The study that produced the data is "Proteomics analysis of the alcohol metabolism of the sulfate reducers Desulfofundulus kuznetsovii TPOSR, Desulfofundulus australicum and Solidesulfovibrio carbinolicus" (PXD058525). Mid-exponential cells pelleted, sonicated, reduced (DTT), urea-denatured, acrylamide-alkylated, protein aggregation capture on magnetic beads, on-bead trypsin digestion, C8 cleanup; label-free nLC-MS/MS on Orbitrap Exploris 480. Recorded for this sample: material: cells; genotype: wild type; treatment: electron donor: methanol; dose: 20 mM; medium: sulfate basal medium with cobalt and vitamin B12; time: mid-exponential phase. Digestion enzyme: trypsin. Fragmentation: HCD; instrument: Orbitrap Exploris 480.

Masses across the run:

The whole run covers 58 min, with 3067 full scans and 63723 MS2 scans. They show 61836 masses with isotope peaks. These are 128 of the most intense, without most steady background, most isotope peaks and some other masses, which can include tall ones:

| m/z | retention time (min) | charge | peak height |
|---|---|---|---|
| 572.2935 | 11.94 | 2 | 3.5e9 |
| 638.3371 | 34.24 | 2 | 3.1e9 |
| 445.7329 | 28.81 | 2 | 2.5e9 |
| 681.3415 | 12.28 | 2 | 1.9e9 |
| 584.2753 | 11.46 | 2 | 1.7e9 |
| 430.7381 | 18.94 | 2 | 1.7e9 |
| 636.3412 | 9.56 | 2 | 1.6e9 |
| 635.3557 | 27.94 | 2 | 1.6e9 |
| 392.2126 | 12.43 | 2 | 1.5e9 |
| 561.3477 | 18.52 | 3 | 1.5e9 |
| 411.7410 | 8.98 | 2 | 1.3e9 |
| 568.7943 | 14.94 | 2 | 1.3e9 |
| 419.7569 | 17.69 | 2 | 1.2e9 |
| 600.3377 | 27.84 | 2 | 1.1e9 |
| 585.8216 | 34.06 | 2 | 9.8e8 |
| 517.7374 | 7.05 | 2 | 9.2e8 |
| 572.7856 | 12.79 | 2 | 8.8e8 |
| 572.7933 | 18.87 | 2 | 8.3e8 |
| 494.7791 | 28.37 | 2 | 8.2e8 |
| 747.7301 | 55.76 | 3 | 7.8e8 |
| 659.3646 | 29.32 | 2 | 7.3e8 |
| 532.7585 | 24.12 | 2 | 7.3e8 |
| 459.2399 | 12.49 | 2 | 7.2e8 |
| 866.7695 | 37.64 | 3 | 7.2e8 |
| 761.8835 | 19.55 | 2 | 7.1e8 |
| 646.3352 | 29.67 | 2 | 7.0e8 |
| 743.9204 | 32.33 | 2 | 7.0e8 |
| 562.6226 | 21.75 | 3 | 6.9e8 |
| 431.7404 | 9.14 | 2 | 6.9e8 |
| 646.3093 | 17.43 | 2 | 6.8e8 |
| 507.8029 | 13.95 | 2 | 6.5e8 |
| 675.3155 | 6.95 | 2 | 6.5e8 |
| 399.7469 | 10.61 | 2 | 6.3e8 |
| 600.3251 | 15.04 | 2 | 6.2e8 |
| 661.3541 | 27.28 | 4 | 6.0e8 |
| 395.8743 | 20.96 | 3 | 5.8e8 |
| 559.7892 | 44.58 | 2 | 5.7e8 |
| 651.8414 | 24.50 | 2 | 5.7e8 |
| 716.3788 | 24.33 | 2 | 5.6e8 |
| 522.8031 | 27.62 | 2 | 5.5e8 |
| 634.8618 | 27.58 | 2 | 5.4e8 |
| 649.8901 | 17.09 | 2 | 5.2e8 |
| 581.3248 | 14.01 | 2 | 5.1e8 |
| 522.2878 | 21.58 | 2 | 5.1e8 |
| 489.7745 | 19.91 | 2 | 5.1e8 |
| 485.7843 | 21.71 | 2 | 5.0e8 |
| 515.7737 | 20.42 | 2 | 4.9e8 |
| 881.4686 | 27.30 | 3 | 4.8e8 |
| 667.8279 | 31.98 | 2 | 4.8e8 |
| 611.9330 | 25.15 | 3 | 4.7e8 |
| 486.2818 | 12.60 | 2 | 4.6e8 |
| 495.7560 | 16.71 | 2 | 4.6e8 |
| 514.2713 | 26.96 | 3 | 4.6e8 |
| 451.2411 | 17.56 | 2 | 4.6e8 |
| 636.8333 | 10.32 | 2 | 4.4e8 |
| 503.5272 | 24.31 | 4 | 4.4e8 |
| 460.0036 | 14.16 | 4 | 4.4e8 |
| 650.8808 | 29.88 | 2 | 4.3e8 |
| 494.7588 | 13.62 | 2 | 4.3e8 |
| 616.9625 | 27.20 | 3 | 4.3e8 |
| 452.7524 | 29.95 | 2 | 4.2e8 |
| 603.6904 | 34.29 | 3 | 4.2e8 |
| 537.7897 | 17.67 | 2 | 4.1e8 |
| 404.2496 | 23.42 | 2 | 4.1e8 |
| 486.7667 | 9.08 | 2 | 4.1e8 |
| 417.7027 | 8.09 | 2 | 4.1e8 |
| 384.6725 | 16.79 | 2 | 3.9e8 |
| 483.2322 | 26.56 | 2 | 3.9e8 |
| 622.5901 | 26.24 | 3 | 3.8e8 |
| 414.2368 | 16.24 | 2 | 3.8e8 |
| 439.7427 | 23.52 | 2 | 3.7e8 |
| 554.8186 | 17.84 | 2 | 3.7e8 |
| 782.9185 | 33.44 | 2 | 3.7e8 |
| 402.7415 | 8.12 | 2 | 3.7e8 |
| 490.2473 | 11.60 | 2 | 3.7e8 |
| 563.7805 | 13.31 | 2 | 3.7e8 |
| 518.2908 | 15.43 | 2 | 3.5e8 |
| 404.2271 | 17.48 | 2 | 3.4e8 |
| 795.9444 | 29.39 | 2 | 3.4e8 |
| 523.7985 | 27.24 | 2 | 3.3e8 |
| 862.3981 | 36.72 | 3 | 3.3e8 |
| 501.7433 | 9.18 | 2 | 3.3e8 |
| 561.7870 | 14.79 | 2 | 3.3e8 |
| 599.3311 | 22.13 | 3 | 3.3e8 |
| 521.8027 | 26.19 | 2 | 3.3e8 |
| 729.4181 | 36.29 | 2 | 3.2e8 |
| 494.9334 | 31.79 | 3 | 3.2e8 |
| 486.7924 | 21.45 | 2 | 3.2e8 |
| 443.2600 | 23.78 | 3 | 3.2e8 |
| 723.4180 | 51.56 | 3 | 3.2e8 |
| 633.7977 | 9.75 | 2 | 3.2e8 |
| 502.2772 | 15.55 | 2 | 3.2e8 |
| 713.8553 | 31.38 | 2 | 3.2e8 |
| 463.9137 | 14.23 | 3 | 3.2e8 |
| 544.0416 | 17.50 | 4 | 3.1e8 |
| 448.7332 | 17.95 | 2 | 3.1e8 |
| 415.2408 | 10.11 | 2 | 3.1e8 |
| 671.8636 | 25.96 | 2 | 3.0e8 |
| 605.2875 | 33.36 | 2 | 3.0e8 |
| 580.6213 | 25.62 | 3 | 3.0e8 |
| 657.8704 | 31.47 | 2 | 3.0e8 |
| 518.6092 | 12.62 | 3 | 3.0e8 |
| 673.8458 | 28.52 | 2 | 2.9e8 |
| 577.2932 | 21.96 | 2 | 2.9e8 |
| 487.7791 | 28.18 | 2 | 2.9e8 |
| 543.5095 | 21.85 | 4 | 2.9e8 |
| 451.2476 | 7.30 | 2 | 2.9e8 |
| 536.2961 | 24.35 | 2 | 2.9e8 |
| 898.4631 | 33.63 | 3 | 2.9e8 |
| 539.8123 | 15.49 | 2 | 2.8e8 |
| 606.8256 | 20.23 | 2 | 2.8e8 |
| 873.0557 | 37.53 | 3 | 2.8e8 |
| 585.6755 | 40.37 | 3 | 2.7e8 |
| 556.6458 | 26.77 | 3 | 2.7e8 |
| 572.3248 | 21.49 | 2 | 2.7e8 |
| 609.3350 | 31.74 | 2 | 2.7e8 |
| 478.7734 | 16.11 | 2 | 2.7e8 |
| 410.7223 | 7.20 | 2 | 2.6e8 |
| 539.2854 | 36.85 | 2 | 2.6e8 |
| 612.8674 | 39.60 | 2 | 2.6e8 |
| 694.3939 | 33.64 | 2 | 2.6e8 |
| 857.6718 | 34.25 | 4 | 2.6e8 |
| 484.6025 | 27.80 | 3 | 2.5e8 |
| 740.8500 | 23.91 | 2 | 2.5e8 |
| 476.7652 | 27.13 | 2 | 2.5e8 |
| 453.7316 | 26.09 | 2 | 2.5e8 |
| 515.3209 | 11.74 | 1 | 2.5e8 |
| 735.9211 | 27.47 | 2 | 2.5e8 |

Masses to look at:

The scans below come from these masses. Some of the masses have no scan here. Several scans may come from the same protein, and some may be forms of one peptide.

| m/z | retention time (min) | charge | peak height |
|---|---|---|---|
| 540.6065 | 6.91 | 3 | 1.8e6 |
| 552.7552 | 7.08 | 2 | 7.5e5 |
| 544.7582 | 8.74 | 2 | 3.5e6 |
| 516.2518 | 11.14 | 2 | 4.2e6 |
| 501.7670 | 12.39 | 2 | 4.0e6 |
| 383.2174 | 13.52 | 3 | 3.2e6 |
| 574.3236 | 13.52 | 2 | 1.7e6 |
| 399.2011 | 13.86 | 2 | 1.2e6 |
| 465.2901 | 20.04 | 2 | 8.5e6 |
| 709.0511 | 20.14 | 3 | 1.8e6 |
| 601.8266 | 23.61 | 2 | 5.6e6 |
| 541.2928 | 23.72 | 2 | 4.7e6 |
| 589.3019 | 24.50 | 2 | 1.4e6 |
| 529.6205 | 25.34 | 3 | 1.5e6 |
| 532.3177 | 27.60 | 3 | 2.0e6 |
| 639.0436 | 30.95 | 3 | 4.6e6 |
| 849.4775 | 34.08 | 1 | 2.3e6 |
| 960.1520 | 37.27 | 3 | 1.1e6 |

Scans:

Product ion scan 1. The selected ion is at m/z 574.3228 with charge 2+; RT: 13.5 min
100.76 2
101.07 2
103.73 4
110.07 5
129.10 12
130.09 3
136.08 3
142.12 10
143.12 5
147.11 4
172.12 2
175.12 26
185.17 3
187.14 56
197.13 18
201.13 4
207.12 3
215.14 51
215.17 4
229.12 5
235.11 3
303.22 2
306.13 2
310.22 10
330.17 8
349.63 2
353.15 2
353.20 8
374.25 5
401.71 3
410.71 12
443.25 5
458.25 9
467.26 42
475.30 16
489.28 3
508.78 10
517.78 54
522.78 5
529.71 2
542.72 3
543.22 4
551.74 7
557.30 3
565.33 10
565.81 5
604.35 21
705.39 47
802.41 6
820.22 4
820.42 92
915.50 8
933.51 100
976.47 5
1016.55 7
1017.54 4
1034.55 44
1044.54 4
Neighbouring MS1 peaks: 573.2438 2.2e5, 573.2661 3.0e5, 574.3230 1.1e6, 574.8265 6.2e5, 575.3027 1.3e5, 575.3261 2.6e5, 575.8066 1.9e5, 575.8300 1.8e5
Explained peaks:
175.12,y1 +R
303.22,y2 +K
374.25,y3 +A
475.30,y4 +T
604.35,y5 +E
705.39,y6 +T
353.20,y6^2
820.42,y7 +D
410.71,y7^2
933.51,y8 +L
467.26,y8^2
1034.55,y9 +T
517.78,y9^2
215.14,b2 +IT
443.25,b4 +LD
802.41,y7-H2O
401.71,y7-H2O^2
915.50,y8-H2O
458.25,y8-H2O^2
1016.55,y9-H2O
508.78,y9-H2O^2
197.13,b2-H2O
310.22,b3-H2O
187.14,a2
565.81,p-NH3^2
201.13,int LD-CO
229.12,int LD
330.17,int TLD
ID: ITLDTETAKR, probability 0.99
Protein: Efflux RND transporter periplasmic adaptor subunit (C3Y92_16865, A0A4P6HQ36, Solidesulfovibrio carbinolicus)

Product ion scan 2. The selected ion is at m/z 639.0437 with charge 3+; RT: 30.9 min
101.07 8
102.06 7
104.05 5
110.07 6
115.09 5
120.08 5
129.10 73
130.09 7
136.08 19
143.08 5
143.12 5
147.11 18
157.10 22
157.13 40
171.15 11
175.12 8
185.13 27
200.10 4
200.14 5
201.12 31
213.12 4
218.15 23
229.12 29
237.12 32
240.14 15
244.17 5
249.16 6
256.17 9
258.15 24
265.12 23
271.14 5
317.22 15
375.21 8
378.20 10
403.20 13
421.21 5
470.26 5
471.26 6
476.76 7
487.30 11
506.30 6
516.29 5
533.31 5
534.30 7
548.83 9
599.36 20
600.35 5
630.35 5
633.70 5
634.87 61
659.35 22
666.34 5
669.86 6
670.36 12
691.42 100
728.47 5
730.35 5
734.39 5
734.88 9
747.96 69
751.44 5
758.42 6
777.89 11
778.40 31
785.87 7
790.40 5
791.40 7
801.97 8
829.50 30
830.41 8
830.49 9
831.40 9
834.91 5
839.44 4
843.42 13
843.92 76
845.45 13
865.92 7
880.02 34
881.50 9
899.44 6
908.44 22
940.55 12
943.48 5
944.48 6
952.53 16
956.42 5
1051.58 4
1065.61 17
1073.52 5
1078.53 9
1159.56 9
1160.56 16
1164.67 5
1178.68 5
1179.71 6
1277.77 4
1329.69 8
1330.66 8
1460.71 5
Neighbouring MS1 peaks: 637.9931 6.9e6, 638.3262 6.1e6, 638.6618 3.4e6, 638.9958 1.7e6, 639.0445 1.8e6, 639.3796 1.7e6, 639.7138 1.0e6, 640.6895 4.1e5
Explained peaks:
147.11,y1 +K
218.15,y2 +A
317.22,y3 +V
728.47,y8
940.55,y10 +PD
548.83,y11^2 +R
599.36,y12^2 +T
634.87,y13^2 +A
691.42,y14^2 +L
747.96,y15^2 +L
880.02,y17^2 +TY
157.10,b2 +GV
258.15,b3 +T
421.21,b4 +Y
534.30,b5 +L
130.09,y1-NH3
201.12,y2-NH3
240.14,b3-H2O
403.20,b4-H2O
516.29,b5-H2O
129.10,a2
506.30,a5
157.13,int LA-CO
185.13,int LA
200.10,int AGA
237.12,int TY-CO
265.12,int TY
378.20,int TYL
136.08,imm. Y
ID: GVTYLLATRPDVAGAIVAK, probability 0.99
Protein: Chemotaxis protein (C3Y92_16585, A0A4P6HNF8, Solidesulfovibrio carbinolicus)

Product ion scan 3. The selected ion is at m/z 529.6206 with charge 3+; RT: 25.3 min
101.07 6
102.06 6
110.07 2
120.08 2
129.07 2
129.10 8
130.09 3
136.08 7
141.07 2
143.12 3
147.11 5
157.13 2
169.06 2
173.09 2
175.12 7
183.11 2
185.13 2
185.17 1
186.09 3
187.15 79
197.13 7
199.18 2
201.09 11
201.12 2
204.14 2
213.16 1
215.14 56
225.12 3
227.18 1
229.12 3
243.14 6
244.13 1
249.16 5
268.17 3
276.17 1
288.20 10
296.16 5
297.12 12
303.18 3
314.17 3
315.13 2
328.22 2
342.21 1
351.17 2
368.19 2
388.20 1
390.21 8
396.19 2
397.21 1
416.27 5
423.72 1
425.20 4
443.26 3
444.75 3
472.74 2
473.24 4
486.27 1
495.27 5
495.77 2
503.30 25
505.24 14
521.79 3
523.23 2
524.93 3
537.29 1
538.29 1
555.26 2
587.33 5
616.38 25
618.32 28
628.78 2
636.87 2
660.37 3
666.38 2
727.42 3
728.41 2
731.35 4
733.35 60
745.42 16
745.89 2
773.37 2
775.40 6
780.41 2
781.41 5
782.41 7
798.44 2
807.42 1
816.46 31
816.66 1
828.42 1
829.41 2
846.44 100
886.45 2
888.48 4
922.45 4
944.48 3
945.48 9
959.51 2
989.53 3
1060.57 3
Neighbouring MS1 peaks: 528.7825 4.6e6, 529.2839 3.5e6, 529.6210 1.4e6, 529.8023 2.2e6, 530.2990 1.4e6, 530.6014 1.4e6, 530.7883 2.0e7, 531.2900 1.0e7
Explained peaks:
175.12,y1 +R
288.20,y2 +L
660.37,y5 +EKD
775.40,y6 +D
388.20,y6^2
888.48,y7 +L
444.75,y7^2
989.53,y8 +T
495.27,y8^2
1060.57,y9 +A
587.33,y10^2 +L
636.87,y11^2 +V
315.13,b3 +EGQ
486.27,y8-H2O^2
521.79,y9-H2O^2
169.06,b2-H2O
297.12,b3-H2O
396.19,b4-H2O
102.06,a1
101.07,imm. Q
ID: EGQVLATLDEKDLR, probability 0.90
Protein: Efflux RND transporter periplasmic adaptor subunit (C3Y92_16865, A0A4P6HQ36, Solidesulfovibrio carbinolicus)

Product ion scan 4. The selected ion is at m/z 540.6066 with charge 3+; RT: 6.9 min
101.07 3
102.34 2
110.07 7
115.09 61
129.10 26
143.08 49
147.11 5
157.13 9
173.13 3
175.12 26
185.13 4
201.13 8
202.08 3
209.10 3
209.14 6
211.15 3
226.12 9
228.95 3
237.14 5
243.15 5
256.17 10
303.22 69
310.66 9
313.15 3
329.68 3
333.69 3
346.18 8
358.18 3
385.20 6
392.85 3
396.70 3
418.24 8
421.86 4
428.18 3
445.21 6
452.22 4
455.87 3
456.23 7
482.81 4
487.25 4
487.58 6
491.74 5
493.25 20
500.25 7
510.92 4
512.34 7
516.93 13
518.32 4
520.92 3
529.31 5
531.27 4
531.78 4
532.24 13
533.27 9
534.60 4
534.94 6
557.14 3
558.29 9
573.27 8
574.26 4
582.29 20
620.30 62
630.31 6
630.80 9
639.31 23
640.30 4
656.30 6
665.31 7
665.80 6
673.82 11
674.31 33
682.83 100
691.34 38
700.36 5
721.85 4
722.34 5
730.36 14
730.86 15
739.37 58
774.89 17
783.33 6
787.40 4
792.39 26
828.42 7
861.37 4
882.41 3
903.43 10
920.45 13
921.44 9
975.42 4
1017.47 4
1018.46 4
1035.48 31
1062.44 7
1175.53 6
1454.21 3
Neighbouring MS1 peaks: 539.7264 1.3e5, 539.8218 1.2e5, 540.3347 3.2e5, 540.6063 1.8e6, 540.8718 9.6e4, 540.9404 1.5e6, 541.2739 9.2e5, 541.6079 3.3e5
Explained peaks:
175.12,y1 +R
303.22,y2 +K
418.24,y3 +D
533.27,y4 +D
620.30,y5 +S
310.66,y5^2
691.34,y6 +A
346.18,y6^2
792.39,y7 +T
396.70,y7^2
920.45,y8 +Q
1035.48,y9 +D
582.29,y10^2 +K
639.31,y11^2 +N
682.83,y12^2 +S
739.37,y13^2 +L
493.25,y13^3
774.89,y14^2 +A
516.93,y14^3
143.08,b2 +AA
256.17,b3 +L
700.36,b7
828.42,b8 +Q
674.31,y6-NH3
903.43,y8-NH3
452.22,y8-NH3^2
1017.47,y9-H2O
630.31,y11-H2O^2
630.80,y11-NH3^2
673.82,y12-H2O^2
730.36,y13-H2O^2
730.86,y13-NH3^2
456.23,b9-H2O^2
115.09,a2
534.60,p-H2O^3
534.94,p-NH3^3
157.13,int AL-CO
173.13,int LS-CO
185.13,int AL
201.13,int LS
202.08,int SN
243.15,int NK
358.18,int NKD
445.21,int SNKD
101.07,imm. Q
ID: AALSNKDQTASDDKR, probability 0.99
Protein: Efflux RND transporter periplasmic adaptor subunit (C3Y92_16865, A0A4P6HQ36, Solidesulfovibrio carbinolicus)

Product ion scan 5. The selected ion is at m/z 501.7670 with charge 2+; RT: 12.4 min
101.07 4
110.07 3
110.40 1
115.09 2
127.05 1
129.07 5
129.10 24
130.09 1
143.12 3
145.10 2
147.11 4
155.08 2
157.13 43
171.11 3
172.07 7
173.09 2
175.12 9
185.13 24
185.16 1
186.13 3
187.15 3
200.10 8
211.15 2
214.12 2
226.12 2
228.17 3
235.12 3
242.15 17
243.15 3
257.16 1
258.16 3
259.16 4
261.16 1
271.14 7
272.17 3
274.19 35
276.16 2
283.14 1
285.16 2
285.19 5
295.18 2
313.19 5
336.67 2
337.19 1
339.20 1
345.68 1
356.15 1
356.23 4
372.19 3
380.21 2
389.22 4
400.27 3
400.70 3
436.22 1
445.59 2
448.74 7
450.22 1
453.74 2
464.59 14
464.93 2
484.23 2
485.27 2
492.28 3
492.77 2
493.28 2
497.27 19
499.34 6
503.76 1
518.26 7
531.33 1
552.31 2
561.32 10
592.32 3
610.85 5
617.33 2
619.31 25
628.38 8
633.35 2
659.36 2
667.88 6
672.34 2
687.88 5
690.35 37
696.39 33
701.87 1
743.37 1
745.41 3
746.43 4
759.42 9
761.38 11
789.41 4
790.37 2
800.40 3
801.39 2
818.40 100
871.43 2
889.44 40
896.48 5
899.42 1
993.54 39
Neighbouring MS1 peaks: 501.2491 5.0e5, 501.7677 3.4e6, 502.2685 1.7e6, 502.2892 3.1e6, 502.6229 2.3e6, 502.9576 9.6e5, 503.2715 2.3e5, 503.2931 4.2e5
Explained peaks:
175.12,y1 +R
274.19,y2 +V
389.22,y3 +D
518.26,y4 +E
619.31,y5 +T
690.35,y6 +A
345.68,y6^2
761.38,y7 +A
818.40,y8 +G
889.44,y9 +A
185.13,b2 +LA
242.15,b3 +G
313.19,b4 +A
485.27,b6 +AT
257.16,y2-NH3
372.19,y3-NH3
672.34,y6-H2O
336.67,y6-H2O^2
743.37,y7-H2O
800.40,y8-H2O
400.70,y8-H2O^2
871.43,y9-H2O
436.22,y9-H2O^2
295.18,b4-H2O
157.13,a2
285.19,a4
101.07,int AG-CO
129.07,int AG
145.10,int AT-CO
155.08,int AT-H2O
173.09,int AT
200.10,int AGA
271.14,int AGAA
ID: LAGAATEDVR, probability 0.99
Protein: Efflux RND transporter periplasmic adaptor subunit (C3Y92_16865, A0A4P6HQ36, Solidesulfovibrio carbinolicus)

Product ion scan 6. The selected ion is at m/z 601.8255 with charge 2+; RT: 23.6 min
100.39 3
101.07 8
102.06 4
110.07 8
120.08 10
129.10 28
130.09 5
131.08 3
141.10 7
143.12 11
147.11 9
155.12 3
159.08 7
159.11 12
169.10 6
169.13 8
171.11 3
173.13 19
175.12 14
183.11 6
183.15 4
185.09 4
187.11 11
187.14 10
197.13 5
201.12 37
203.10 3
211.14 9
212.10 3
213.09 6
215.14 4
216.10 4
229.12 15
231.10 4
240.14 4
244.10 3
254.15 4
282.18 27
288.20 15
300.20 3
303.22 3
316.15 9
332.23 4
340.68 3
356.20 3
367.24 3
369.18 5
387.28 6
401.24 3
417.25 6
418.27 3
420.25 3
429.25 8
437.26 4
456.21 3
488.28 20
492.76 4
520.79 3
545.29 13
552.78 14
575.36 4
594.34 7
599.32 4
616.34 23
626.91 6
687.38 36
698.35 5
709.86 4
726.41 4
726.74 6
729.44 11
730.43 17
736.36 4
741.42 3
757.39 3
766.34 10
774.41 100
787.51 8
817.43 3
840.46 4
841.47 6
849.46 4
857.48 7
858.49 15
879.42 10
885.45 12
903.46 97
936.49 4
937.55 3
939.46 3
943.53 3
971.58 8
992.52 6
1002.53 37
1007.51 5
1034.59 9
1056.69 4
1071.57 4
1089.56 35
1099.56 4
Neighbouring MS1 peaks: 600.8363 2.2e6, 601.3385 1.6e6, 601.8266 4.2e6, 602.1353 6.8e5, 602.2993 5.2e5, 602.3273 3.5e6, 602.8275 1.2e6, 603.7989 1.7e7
Explained peaks:
175.12,y1 +R
288.20,y2 +L
488.28,y4 +AE
616.34,y5 +Q
687.38,y6 +A
774.41,y7 +S
903.46,y8 +E
1002.53,y9 +V
1089.56,y10 +S
545.29,y10^2
201.12,b2 +LS
300.20,b3 +V
599.32,y5-NH3
757.39,y7-NH3
885.45,y8-H2O
492.76,y9-H2O^2
183.11,b2-H2O
282.18,b3-H2O
173.13,a2
131.08,int SA-CO
159.08,int SA
159.11,int SV-CO
169.10,int SV-H2O
187.11,int SV
229.12,int VE
316.15,int SVE
101.07,imm. Q
102.06,imm. E
ID: LSVESAQAELR, probability 0.99
Protein: Efflux RND transporter periplasmic adaptor subunit (C3Y92_16865, A0A4P6HQ36, Solidesulfovibrio carbinolicus)

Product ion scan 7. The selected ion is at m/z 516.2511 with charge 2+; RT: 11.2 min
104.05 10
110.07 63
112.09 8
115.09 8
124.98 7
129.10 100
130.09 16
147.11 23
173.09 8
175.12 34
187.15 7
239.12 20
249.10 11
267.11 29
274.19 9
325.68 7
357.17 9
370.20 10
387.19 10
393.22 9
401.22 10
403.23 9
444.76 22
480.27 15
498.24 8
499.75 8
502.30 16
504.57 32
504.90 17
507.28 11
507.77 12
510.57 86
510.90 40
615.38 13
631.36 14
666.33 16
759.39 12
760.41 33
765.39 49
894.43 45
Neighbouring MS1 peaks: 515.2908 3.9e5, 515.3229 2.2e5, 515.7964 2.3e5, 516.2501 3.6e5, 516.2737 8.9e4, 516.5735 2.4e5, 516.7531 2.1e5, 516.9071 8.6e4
Explained peaks:
175.12,y1 +R
666.33,y5
765.39,y6 +V
894.43,y7 +E
267.11,b2 +HE
249.10,b2-H2O
239.12,a2
110.07,imm. H
112.09,imm. R-NH3
ID: HEVQESFR, probability 0.95
Protein: Efflux RND transporter periplasmic adaptor subunit (C3Y92_16865, A0A4P6HQ36, Solidesulfovibrio carbinolicus)

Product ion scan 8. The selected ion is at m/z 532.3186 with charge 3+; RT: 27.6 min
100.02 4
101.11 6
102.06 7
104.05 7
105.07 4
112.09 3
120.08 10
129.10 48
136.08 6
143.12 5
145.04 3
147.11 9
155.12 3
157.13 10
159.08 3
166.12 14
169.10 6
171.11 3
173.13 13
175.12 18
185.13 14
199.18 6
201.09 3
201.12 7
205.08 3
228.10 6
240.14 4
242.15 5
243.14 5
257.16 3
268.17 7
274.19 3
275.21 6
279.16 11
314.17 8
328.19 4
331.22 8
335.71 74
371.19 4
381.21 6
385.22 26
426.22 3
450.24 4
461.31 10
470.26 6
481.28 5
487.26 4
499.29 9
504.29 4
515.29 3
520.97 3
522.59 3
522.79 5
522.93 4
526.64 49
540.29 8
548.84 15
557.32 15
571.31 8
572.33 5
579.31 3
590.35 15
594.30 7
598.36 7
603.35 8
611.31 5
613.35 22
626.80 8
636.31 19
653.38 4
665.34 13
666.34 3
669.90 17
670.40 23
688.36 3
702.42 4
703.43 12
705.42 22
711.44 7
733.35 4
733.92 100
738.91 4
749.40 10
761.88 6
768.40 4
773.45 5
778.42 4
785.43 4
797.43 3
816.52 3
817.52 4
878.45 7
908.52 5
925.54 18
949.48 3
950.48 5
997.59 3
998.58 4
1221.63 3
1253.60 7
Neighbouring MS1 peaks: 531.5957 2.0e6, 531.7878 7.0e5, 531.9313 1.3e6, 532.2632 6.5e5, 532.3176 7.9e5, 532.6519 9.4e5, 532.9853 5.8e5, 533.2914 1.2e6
Explained peaks:
175.12,y1 +R
331.22,y2 +R
166.12,y2^2
557.32,y4 +PE
279.16,y4^2
670.40,y5 +I
335.71,y5^2
785.43,y6 +D
997.59,y8 +LV
548.84,y9^2 +V
613.35,y10^2 +E
669.90,y11^2 +L
705.42,y12^2 +A
733.92,y13^2 +G
257.16,b3 +KGA
499.29,b5 +LE
598.36,b6 +V
711.44,b7 +L
925.54,b9 +VD
540.29,y4-NH3
653.38,y5-NH3
768.40,y6-NH3
169.10,b2-NH3
240.14,b3-NH3
120.08,b3-H2O^2
481.28,b5-H2O
908.52,b9-NH3
101.11,a1
526.64,p-NH3^3
242.15,int GAL
243.14,int LE
328.19,int LVD
371.19,int GALE
102.06,imm. E
112.09,imm. R-NH3
ID: KGALEVLVDIPERR, probability 0.99
Protein: Efflux RND transporter periplasmic adaptor subunit (C3Y92_16865, A0A4P6HQ36, Solidesulfovibrio carbinolicus)
Likely co-fragmented peptide: LAELGEAFGR [z=2] - b2 185.13, b3 314.17, y6 636.31, y7 749.40, y8 878.45, y9 949.48

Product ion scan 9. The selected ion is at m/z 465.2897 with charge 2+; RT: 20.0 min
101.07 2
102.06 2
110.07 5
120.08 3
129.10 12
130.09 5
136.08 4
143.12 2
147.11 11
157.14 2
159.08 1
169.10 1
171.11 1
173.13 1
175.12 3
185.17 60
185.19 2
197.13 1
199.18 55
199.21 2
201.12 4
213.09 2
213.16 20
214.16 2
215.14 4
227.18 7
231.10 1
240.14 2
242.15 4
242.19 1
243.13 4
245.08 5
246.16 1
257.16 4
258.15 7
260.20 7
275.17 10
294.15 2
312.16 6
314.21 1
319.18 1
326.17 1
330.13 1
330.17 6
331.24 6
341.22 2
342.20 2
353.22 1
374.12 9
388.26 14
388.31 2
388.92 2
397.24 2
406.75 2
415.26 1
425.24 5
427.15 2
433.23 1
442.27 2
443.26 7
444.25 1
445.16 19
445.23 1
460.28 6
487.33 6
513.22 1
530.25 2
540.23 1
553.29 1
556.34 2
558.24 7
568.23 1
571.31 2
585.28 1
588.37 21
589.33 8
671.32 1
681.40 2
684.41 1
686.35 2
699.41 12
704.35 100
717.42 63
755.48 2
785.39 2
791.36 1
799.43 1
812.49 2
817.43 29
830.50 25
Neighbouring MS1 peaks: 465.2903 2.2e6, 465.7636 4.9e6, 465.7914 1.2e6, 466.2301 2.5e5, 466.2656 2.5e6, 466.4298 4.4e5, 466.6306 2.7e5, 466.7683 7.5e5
Explained peaks:
147.11,y1 +K
275.17,y2 +Q
388.26,y3 +L
487.33,y4 +V
588.37,y5 +T
717.42,y6 +E
830.50,y7 +L
213.16,b2 +VL
342.20,b3 +E
443.26,b4 +T
129.10,y1-H2O
130.09,y1-NH3
257.16,y2-H2O
258.15,y2-NH3
699.41,y6-H2O
812.49,y7-H2O
406.75,y7-H2O^2
425.24,b4-H2O
185.17,a2
314.21,a3
415.26,a4
173.13,int TV-CO
201.12,int TV
213.09,int ET-H2O
215.14,int LE-CO
231.10,int ET
242.15,int LQ
243.13,int LE
312.16,int ETV-H2O
330.17,int ETV
341.22,int VLQ
442.27,int TVLQ
101.07,imm. Q
102.06,imm. E
214.16,b2+i
ID: VLETVLQK, probability 0.99
Protein: Chemotaxis protein (C3Y92_16585, A0A4P6HNF8, Solidesulfovibrio carbinolicus)
Likely co-fragmented peptide: LIDEEALK [z=2] - b2 227.18, y2 260.20, y3 331.24, y4 460.28, y5 589.33, y6 704.35, y7 817.43

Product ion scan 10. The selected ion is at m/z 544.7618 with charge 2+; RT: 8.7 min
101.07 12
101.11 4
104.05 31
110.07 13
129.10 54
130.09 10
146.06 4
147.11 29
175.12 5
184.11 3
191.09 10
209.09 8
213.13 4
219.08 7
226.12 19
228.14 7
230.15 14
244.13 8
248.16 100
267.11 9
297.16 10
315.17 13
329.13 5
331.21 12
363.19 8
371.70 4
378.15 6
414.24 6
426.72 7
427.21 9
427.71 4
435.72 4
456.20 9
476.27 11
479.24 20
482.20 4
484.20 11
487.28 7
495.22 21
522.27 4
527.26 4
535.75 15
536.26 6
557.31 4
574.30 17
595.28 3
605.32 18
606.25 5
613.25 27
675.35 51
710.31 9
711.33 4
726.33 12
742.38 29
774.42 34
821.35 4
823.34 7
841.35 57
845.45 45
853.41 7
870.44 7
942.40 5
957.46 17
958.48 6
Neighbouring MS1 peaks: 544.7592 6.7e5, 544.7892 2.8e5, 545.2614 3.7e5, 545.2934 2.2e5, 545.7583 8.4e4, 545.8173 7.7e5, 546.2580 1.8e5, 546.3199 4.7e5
Explained peaks:
147.11,y1 +K
248.16,y2 +T
363.19,y3 +D
476.27,y4 +I
605.32,y5 +E
742.38,y6 +H
371.70,y6^2
870.44,y7 +Q
435.72,y7^2
957.46,y8 +S
479.24,y8^2
219.08,b2 +MS
484.20,b4 +QH
613.25,b5 +E
726.33,b6 +I
841.35,b7 +D
942.40,b8 +T
129.10,y1-H2O
130.09,y1-NH3
230.15,y2-H2O
853.41,y7-NH3
426.72,y7-H2O^2
427.21,y7-NH3^2
329.13,b3-H2O
823.34,b7-H2O
191.09,a2
456.20,a4
535.75,p-H2O^2
267.11,int HE
482.20,int SQHE
495.22,int HEID
101.07,imm. Q
101.11,imm. K
104.05,imm. M
110.07,imm. H
ID: MSQHEIDTK, probability 0.99
Protein: Chemotaxis protein (C3Y92_16585, A0A4P6HNF8, Solidesulfovibrio carbinolicus)
Likely co-fragmented peptide: DKAVTGADGVR [z=2] - y1 175.12, b2 244.13, b3 315.17, y3 331.21, b4 414.24, y6 574.30, y7 675.35, y8 774.42, y9 845.45

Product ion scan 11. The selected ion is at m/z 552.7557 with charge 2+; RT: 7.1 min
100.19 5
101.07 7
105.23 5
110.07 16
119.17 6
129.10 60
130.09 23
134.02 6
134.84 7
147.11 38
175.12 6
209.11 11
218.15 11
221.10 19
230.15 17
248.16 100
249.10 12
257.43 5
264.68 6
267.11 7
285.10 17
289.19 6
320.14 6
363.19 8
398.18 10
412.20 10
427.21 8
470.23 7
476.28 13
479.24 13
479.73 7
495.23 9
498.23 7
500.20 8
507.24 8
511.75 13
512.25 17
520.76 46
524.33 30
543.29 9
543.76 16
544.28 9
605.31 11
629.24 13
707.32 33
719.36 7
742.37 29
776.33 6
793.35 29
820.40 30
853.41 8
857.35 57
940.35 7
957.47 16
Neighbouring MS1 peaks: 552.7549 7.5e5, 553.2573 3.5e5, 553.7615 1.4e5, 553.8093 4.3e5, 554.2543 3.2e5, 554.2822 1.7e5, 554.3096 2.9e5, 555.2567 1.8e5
Compared with scan 10, the neutral mass is about 15.99 Da heavier. The peaks in common include that scan's y1, y2, y3, y4, y6, y8 and y8^2. Shifted by that mass: scan 10's b4 to 500.20, b5 to 629.24, b7 to 857.35.
Explained peaks:
147.11,y1 +K
248.16,y2 +T
363.19,y3 +D
476.28,y4 +I
605.31,y5 +E
742.37,y6 +H
957.47,y8 +SQ
479.24,y8^2
500.20,b4
629.24,b5 +E
857.35,b7 +ID
129.10,y1-H2O
130.09,y1-NH3
230.15,y2-H2O
853.41,y7-NH3
427.21,y7-NH3^2
470.23,y8-H2O^2
793.35,b7-CH4SO
520.76,p-CH4SO^2
543.76,p-H2O^2
101.07,imm. Q
110.07,imm. H
ID: M(ox)SQHEIDTK, probability 0.99
Protein: Chemotaxis protein (C3Y92_16585, A0A4P6HNF8, Solidesulfovibrio carbinolicus)

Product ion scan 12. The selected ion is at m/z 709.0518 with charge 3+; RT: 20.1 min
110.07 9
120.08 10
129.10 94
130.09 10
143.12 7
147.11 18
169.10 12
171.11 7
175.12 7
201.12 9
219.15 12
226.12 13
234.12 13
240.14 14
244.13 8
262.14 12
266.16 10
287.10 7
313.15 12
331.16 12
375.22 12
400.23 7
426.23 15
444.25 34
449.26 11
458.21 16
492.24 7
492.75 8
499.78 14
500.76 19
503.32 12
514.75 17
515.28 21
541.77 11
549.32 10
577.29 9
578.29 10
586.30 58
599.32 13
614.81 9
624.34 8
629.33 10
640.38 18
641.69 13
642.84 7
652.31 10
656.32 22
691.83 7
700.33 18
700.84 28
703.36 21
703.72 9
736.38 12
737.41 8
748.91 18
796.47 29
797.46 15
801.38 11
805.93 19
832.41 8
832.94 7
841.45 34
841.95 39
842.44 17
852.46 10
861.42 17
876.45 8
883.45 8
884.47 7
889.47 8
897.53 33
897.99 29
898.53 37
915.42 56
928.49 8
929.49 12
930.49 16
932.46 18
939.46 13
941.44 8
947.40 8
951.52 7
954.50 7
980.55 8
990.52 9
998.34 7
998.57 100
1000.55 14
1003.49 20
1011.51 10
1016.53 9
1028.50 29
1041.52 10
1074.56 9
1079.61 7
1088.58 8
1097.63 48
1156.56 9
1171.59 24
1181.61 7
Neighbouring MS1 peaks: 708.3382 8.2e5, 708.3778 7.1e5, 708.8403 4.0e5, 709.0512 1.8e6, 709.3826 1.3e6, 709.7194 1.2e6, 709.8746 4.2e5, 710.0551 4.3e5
Explained peaks:
147.11,y1 +K
262.14,y2 +D
375.22,y3 +L
503.32,y4 +K
640.38,y5 +H
796.47,y7 +GV
897.53,y8 +T
449.26,y8^2
998.57,y9 +T
499.78,y9^2
1097.63,y10 +V
549.32,y10^2
748.91,y14^2
805.93,y15^2 +N
841.45,y16^2 +A
897.99,y17^2 +L
641.69,y18^3 +K
331.16,b3 +SDK
444.25,b4 +L
515.28,b5 +A
629.33,b6 +N
801.38,b8 +GD
915.42,b9 +N
458.21,b9^2
1028.50,b10 +I
514.75,b10^2
614.81,b12^2 +VT
129.10,y1-H2O
130.09,y1-NH3
244.13,y2-H2O
980.55,y9-H2O
1079.61,y10-H2O
832.94,y16-NH3^2
889.47,y17-NH3^2
313.15,b3-H2O
426.23,b4-H2O
656.32,b13-H2O^2
703.36,p-NH3^3
201.12,int VT
266.16,int HK
287.10,int NGD
110.07,imm. H
841.95,y16^2+i
898.53,y8+i
ID: SDKLANGDNIVTTGVHKLDK, probability 0.99
Protein: Efflux RND transporter periplasmic adaptor subunit (C3Y92_16865, A0A4P6HQ36, Solidesulfovibrio carbinolicus)

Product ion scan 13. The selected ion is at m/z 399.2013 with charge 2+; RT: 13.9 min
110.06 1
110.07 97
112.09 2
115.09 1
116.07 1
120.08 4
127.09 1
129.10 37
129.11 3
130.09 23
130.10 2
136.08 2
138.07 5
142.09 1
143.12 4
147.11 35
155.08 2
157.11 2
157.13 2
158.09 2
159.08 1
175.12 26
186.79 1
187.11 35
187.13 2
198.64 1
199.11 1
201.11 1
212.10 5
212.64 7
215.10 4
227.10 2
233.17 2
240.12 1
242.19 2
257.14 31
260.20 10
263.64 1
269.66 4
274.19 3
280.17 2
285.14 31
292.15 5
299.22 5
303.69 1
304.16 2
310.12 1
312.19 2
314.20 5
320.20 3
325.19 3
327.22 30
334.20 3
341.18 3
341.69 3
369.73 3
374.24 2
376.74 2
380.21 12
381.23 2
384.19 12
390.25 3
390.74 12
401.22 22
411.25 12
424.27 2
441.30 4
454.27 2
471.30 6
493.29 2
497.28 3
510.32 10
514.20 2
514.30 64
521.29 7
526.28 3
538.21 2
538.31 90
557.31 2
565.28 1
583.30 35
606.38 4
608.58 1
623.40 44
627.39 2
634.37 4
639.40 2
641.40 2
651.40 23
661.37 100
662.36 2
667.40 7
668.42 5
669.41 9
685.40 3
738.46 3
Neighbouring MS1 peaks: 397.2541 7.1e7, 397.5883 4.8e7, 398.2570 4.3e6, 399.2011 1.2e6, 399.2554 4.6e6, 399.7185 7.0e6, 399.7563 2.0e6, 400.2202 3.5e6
Explained peaks:
175.12,y1 +R
274.19,y2 +V
411.25,y3 +H
526.28,y4 +D
263.64,y4^2
583.30,y5 +G
292.15,y5^2
341.69,y6^2 +V
215.10,b2 +DV
157.11,y1-H2O
158.09,y1-NH3
565.28,y5-H2O
187.11,a2
310.12,int GDH
110.07,imm. H
112.09,imm. R-NH3
129.11,imm. R
ID: DVGDHVR, probability 0.80
Protein: Efflux RND transporter periplasmic adaptor subunit (C3Y92_16865, A0A4P6HQ36, Solidesulfovibrio carbinolicus), if the peptide is right

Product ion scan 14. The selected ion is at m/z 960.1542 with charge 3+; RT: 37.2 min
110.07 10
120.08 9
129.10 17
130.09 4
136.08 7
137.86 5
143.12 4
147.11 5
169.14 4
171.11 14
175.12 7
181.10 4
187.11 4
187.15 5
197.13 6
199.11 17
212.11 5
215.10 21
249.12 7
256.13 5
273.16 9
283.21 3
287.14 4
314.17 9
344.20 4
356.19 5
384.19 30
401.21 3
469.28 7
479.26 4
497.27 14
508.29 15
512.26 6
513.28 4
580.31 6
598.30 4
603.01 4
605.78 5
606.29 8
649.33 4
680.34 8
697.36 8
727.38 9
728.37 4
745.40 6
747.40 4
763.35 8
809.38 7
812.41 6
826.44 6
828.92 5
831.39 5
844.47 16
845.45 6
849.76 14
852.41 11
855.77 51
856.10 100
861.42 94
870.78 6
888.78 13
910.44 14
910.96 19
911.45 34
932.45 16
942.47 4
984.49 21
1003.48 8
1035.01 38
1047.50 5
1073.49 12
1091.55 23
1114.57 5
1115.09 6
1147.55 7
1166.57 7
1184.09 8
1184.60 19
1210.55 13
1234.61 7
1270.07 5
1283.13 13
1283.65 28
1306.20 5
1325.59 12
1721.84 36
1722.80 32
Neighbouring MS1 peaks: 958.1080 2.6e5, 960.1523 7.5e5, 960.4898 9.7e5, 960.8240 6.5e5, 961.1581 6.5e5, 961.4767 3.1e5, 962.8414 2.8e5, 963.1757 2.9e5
Explained peaks:
175.12,y1 +R
508.29,y4 +AYV
680.34,y6 +GD
809.38,y7 +E
910.44,y8 +T
1073.49,y9 +Y
1210.55,y10 +H
605.78,y10^2
1325.59,y11 +D
763.35,y13^2 +TV
1721.84,y15 +PV
861.42,y15^2
910.96,y16^2 +V
984.49,y17^2 +F
1035.01,y18^2 +T
1091.55,y19^2 +L
1184.09,y21^2 +GQ
1234.61,y22^2 +T
1283.13,y23^2 +P
888.78,y24^3 +V
215.10,b2 +VD
314.17,b3 +V
512.26,b5 +PT
697.36,b7 +GQ
606.29,y5-NH3
852.41,y15-H2O^2
187.11,a2
169.14,int VP-CO
171.11,int PT-CO
181.10,int PT-H2O
197.13,int VP
199.11,int PT
249.12,int TF
256.13,int PTG
287.14,int TGQ
344.20,int FVP
384.19,int PTGQ
497.27,int PTGQL
110.07,imm. H
120.08,imm. F
136.08,imm. Y
ID: VDVPTGQLTFVPVTVDHYTEGDAYVR, probability 0.99
Protein: Efflux RND transporter periplasmic adaptor subunit (C3Y92_16865, A0A4P6HQ36, Solidesulfovibrio carbinolicus)

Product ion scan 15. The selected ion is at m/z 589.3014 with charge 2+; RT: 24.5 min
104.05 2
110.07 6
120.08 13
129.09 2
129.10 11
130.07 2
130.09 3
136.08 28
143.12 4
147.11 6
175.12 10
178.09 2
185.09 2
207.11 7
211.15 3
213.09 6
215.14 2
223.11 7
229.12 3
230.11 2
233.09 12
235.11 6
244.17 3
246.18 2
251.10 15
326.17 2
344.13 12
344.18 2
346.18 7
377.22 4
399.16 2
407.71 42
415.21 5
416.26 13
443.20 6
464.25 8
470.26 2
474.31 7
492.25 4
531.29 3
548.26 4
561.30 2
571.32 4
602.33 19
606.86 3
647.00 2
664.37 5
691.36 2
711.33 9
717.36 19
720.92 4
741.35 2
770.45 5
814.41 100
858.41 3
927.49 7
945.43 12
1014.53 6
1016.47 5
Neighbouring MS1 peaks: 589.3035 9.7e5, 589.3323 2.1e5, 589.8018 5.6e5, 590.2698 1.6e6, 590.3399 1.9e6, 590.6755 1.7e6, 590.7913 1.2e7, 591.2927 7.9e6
Explained peaks:
175.12,y1 +R
416.26,y4 +AAV
531.29,y5 +D
602.33,y6 +A
717.36,y7 +D
814.41,y8 +P
407.71,y8^2
927.49,y9 +L
464.25,y9^2
1014.53,y10 +S
251.10,b2 +YS
233.09,b2-H2O
346.18,b3-H2O
223.11,a2
185.09,int PD-CO
211.15,int LP
213.09,int PD
326.17,int LPD
399.16,int PDAD
136.08,imm. Y
ID: YSLPDADAAVR, probability 0.99
Protein: Efflux RND transporter periplasmic adaptor subunit (C3Y92_16865, A0A4P6HQ36, Solidesulfovibrio carbinolicus)
Likely co-fragmented peptide: YASFYNQMR [z=2] - b2 235.11, y4 548.26, y5 711.33, y7 945.43, y8 1016.47

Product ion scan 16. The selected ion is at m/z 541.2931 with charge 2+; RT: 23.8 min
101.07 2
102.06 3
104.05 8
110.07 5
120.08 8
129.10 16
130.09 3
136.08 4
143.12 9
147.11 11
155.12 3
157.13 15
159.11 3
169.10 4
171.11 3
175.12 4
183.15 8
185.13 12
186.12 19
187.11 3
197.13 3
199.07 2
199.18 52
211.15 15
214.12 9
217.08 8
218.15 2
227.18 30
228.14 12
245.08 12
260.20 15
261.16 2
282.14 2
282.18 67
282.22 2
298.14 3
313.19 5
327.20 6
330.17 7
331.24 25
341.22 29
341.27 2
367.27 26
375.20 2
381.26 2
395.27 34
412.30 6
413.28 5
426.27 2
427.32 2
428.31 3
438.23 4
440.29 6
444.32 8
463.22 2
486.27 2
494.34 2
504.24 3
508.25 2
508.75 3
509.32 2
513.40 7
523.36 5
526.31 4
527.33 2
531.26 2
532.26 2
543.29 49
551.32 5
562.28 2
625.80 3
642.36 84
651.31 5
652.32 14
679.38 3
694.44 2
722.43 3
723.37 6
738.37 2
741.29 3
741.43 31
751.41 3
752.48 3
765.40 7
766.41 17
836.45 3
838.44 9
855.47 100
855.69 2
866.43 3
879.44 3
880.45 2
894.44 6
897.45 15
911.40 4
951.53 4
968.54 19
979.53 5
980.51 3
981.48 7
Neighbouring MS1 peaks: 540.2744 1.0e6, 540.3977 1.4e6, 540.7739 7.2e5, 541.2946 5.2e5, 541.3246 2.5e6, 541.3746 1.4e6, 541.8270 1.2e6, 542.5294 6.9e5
Explained peaks:
147.11,y1 +K
218.15,y2 +A
438.23,y4 +GY
551.32,y5 +L
679.38,y6 +Q
766.41,y7 +S
897.45,y8 +M
185.13,b2 +LA
531.26,b5 +MSQ
129.10,y1-H2O
130.09,y1-NH3
879.44,y8-H2O
157.13,a2
101.07,imm. Q
104.05,imm. M
136.08,imm. Y
ID: LAMSQLGYAK, probability 0.90
Protein: Efflux RND transporter periplasmic adaptor subunit (C3Y92_16865, A0A4P6HQ36, Solidesulfovibrio carbinolicus)

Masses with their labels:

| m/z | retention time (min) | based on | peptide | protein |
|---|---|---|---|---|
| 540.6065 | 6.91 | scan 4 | AALSNKDQTASDDKR | Efflux RND transporter periplasmic adaptor subunit (A0A4P6HQ36) |
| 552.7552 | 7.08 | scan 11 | M(ox)SQHEIDTK | Chemotaxis protein (A0A4P6HNF8) |
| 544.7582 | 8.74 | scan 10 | MSQHEIDTK | Chemotaxis protein (A0A4P6HNF8) |
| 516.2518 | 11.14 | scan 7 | HEVQESFR | Efflux RND transporter periplasmic adaptor subunit (A0A4P6HQ36) |
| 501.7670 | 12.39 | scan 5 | LAGAATEDVR | Efflux RND transporter periplasmic adaptor subunit (A0A4P6HQ36) |
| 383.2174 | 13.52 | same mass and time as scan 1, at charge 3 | ITLDTETAKR | Efflux RND transporter periplasmic adaptor subunit (A0A4P6HQ36) |
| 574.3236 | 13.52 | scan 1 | ITLDTETAKR | Efflux RND transporter periplasmic adaptor subunit (A0A4P6HQ36) |
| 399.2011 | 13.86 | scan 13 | DVGDHVR (uncertain) | Efflux RND transporter periplasmic adaptor subunit (A0A4P6HQ36), if the peptide is right |
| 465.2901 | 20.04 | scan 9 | VLETVLQK | Chemotaxis protein (A0A4P6HNF8) |
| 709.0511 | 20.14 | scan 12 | SDKLANGDNIVTTGVHKLDK | Efflux RND transporter periplasmic adaptor subunit (A0A4P6HQ36) |
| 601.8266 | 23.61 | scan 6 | LSVESAQAELR | Efflux RND transporter periplasmic adaptor subunit (A0A4P6HQ36) |
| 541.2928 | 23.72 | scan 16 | LAMSQLGYAK | Efflux RND transporter periplasmic adaptor subunit (A0A4P6HQ36) |
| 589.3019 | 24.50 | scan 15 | YSLPDADAAVR | Efflux RND transporter periplasmic adaptor subunit (A0A4P6HQ36) |
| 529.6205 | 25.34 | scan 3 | EGQVLATLDEKDLR | Efflux RND transporter periplasmic adaptor subunit (A0A4P6HQ36) |
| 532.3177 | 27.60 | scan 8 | KGALEVLVDIPERR | Efflux RND transporter periplasmic adaptor subunit (A0A4P6HQ36) |
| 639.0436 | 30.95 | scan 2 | GVTYLLATRPDVAGAIVAK | Chemotaxis protein (A0A4P6HNF8) |
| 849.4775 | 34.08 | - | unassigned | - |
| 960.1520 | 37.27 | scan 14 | VDVPTGQLTFVPVTVDHYTEGDAYVR | Efflux RND transporter periplasmic adaptor subunit (A0A4P6HQ36) |

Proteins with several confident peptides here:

- Scans 1, 3, 4, 5, 6, 7, 8, 12, 14, 15 and 16: 11 peptides of Efflux RND transporter periplasmic adaptor subunit (C3Y92_16865, A0A4P6HQ36, Solidesulfovibrio carbinolicus). These scans cover residues 51-60, 70-77, 95-134, 172-181, 213-226, 269-279, 316-361 and 367-376 of its 376 residues. Scan 13 may belong here too.
- Scans 2, 9, 10 and 11: 3 peptides of Chemotaxis protein (C3Y92_16585, A0A4P6HNF8, Solidesulfovibrio carbinolicus). These scans cover residues 39-47, 64-82 and 223-230 of its 676 residues.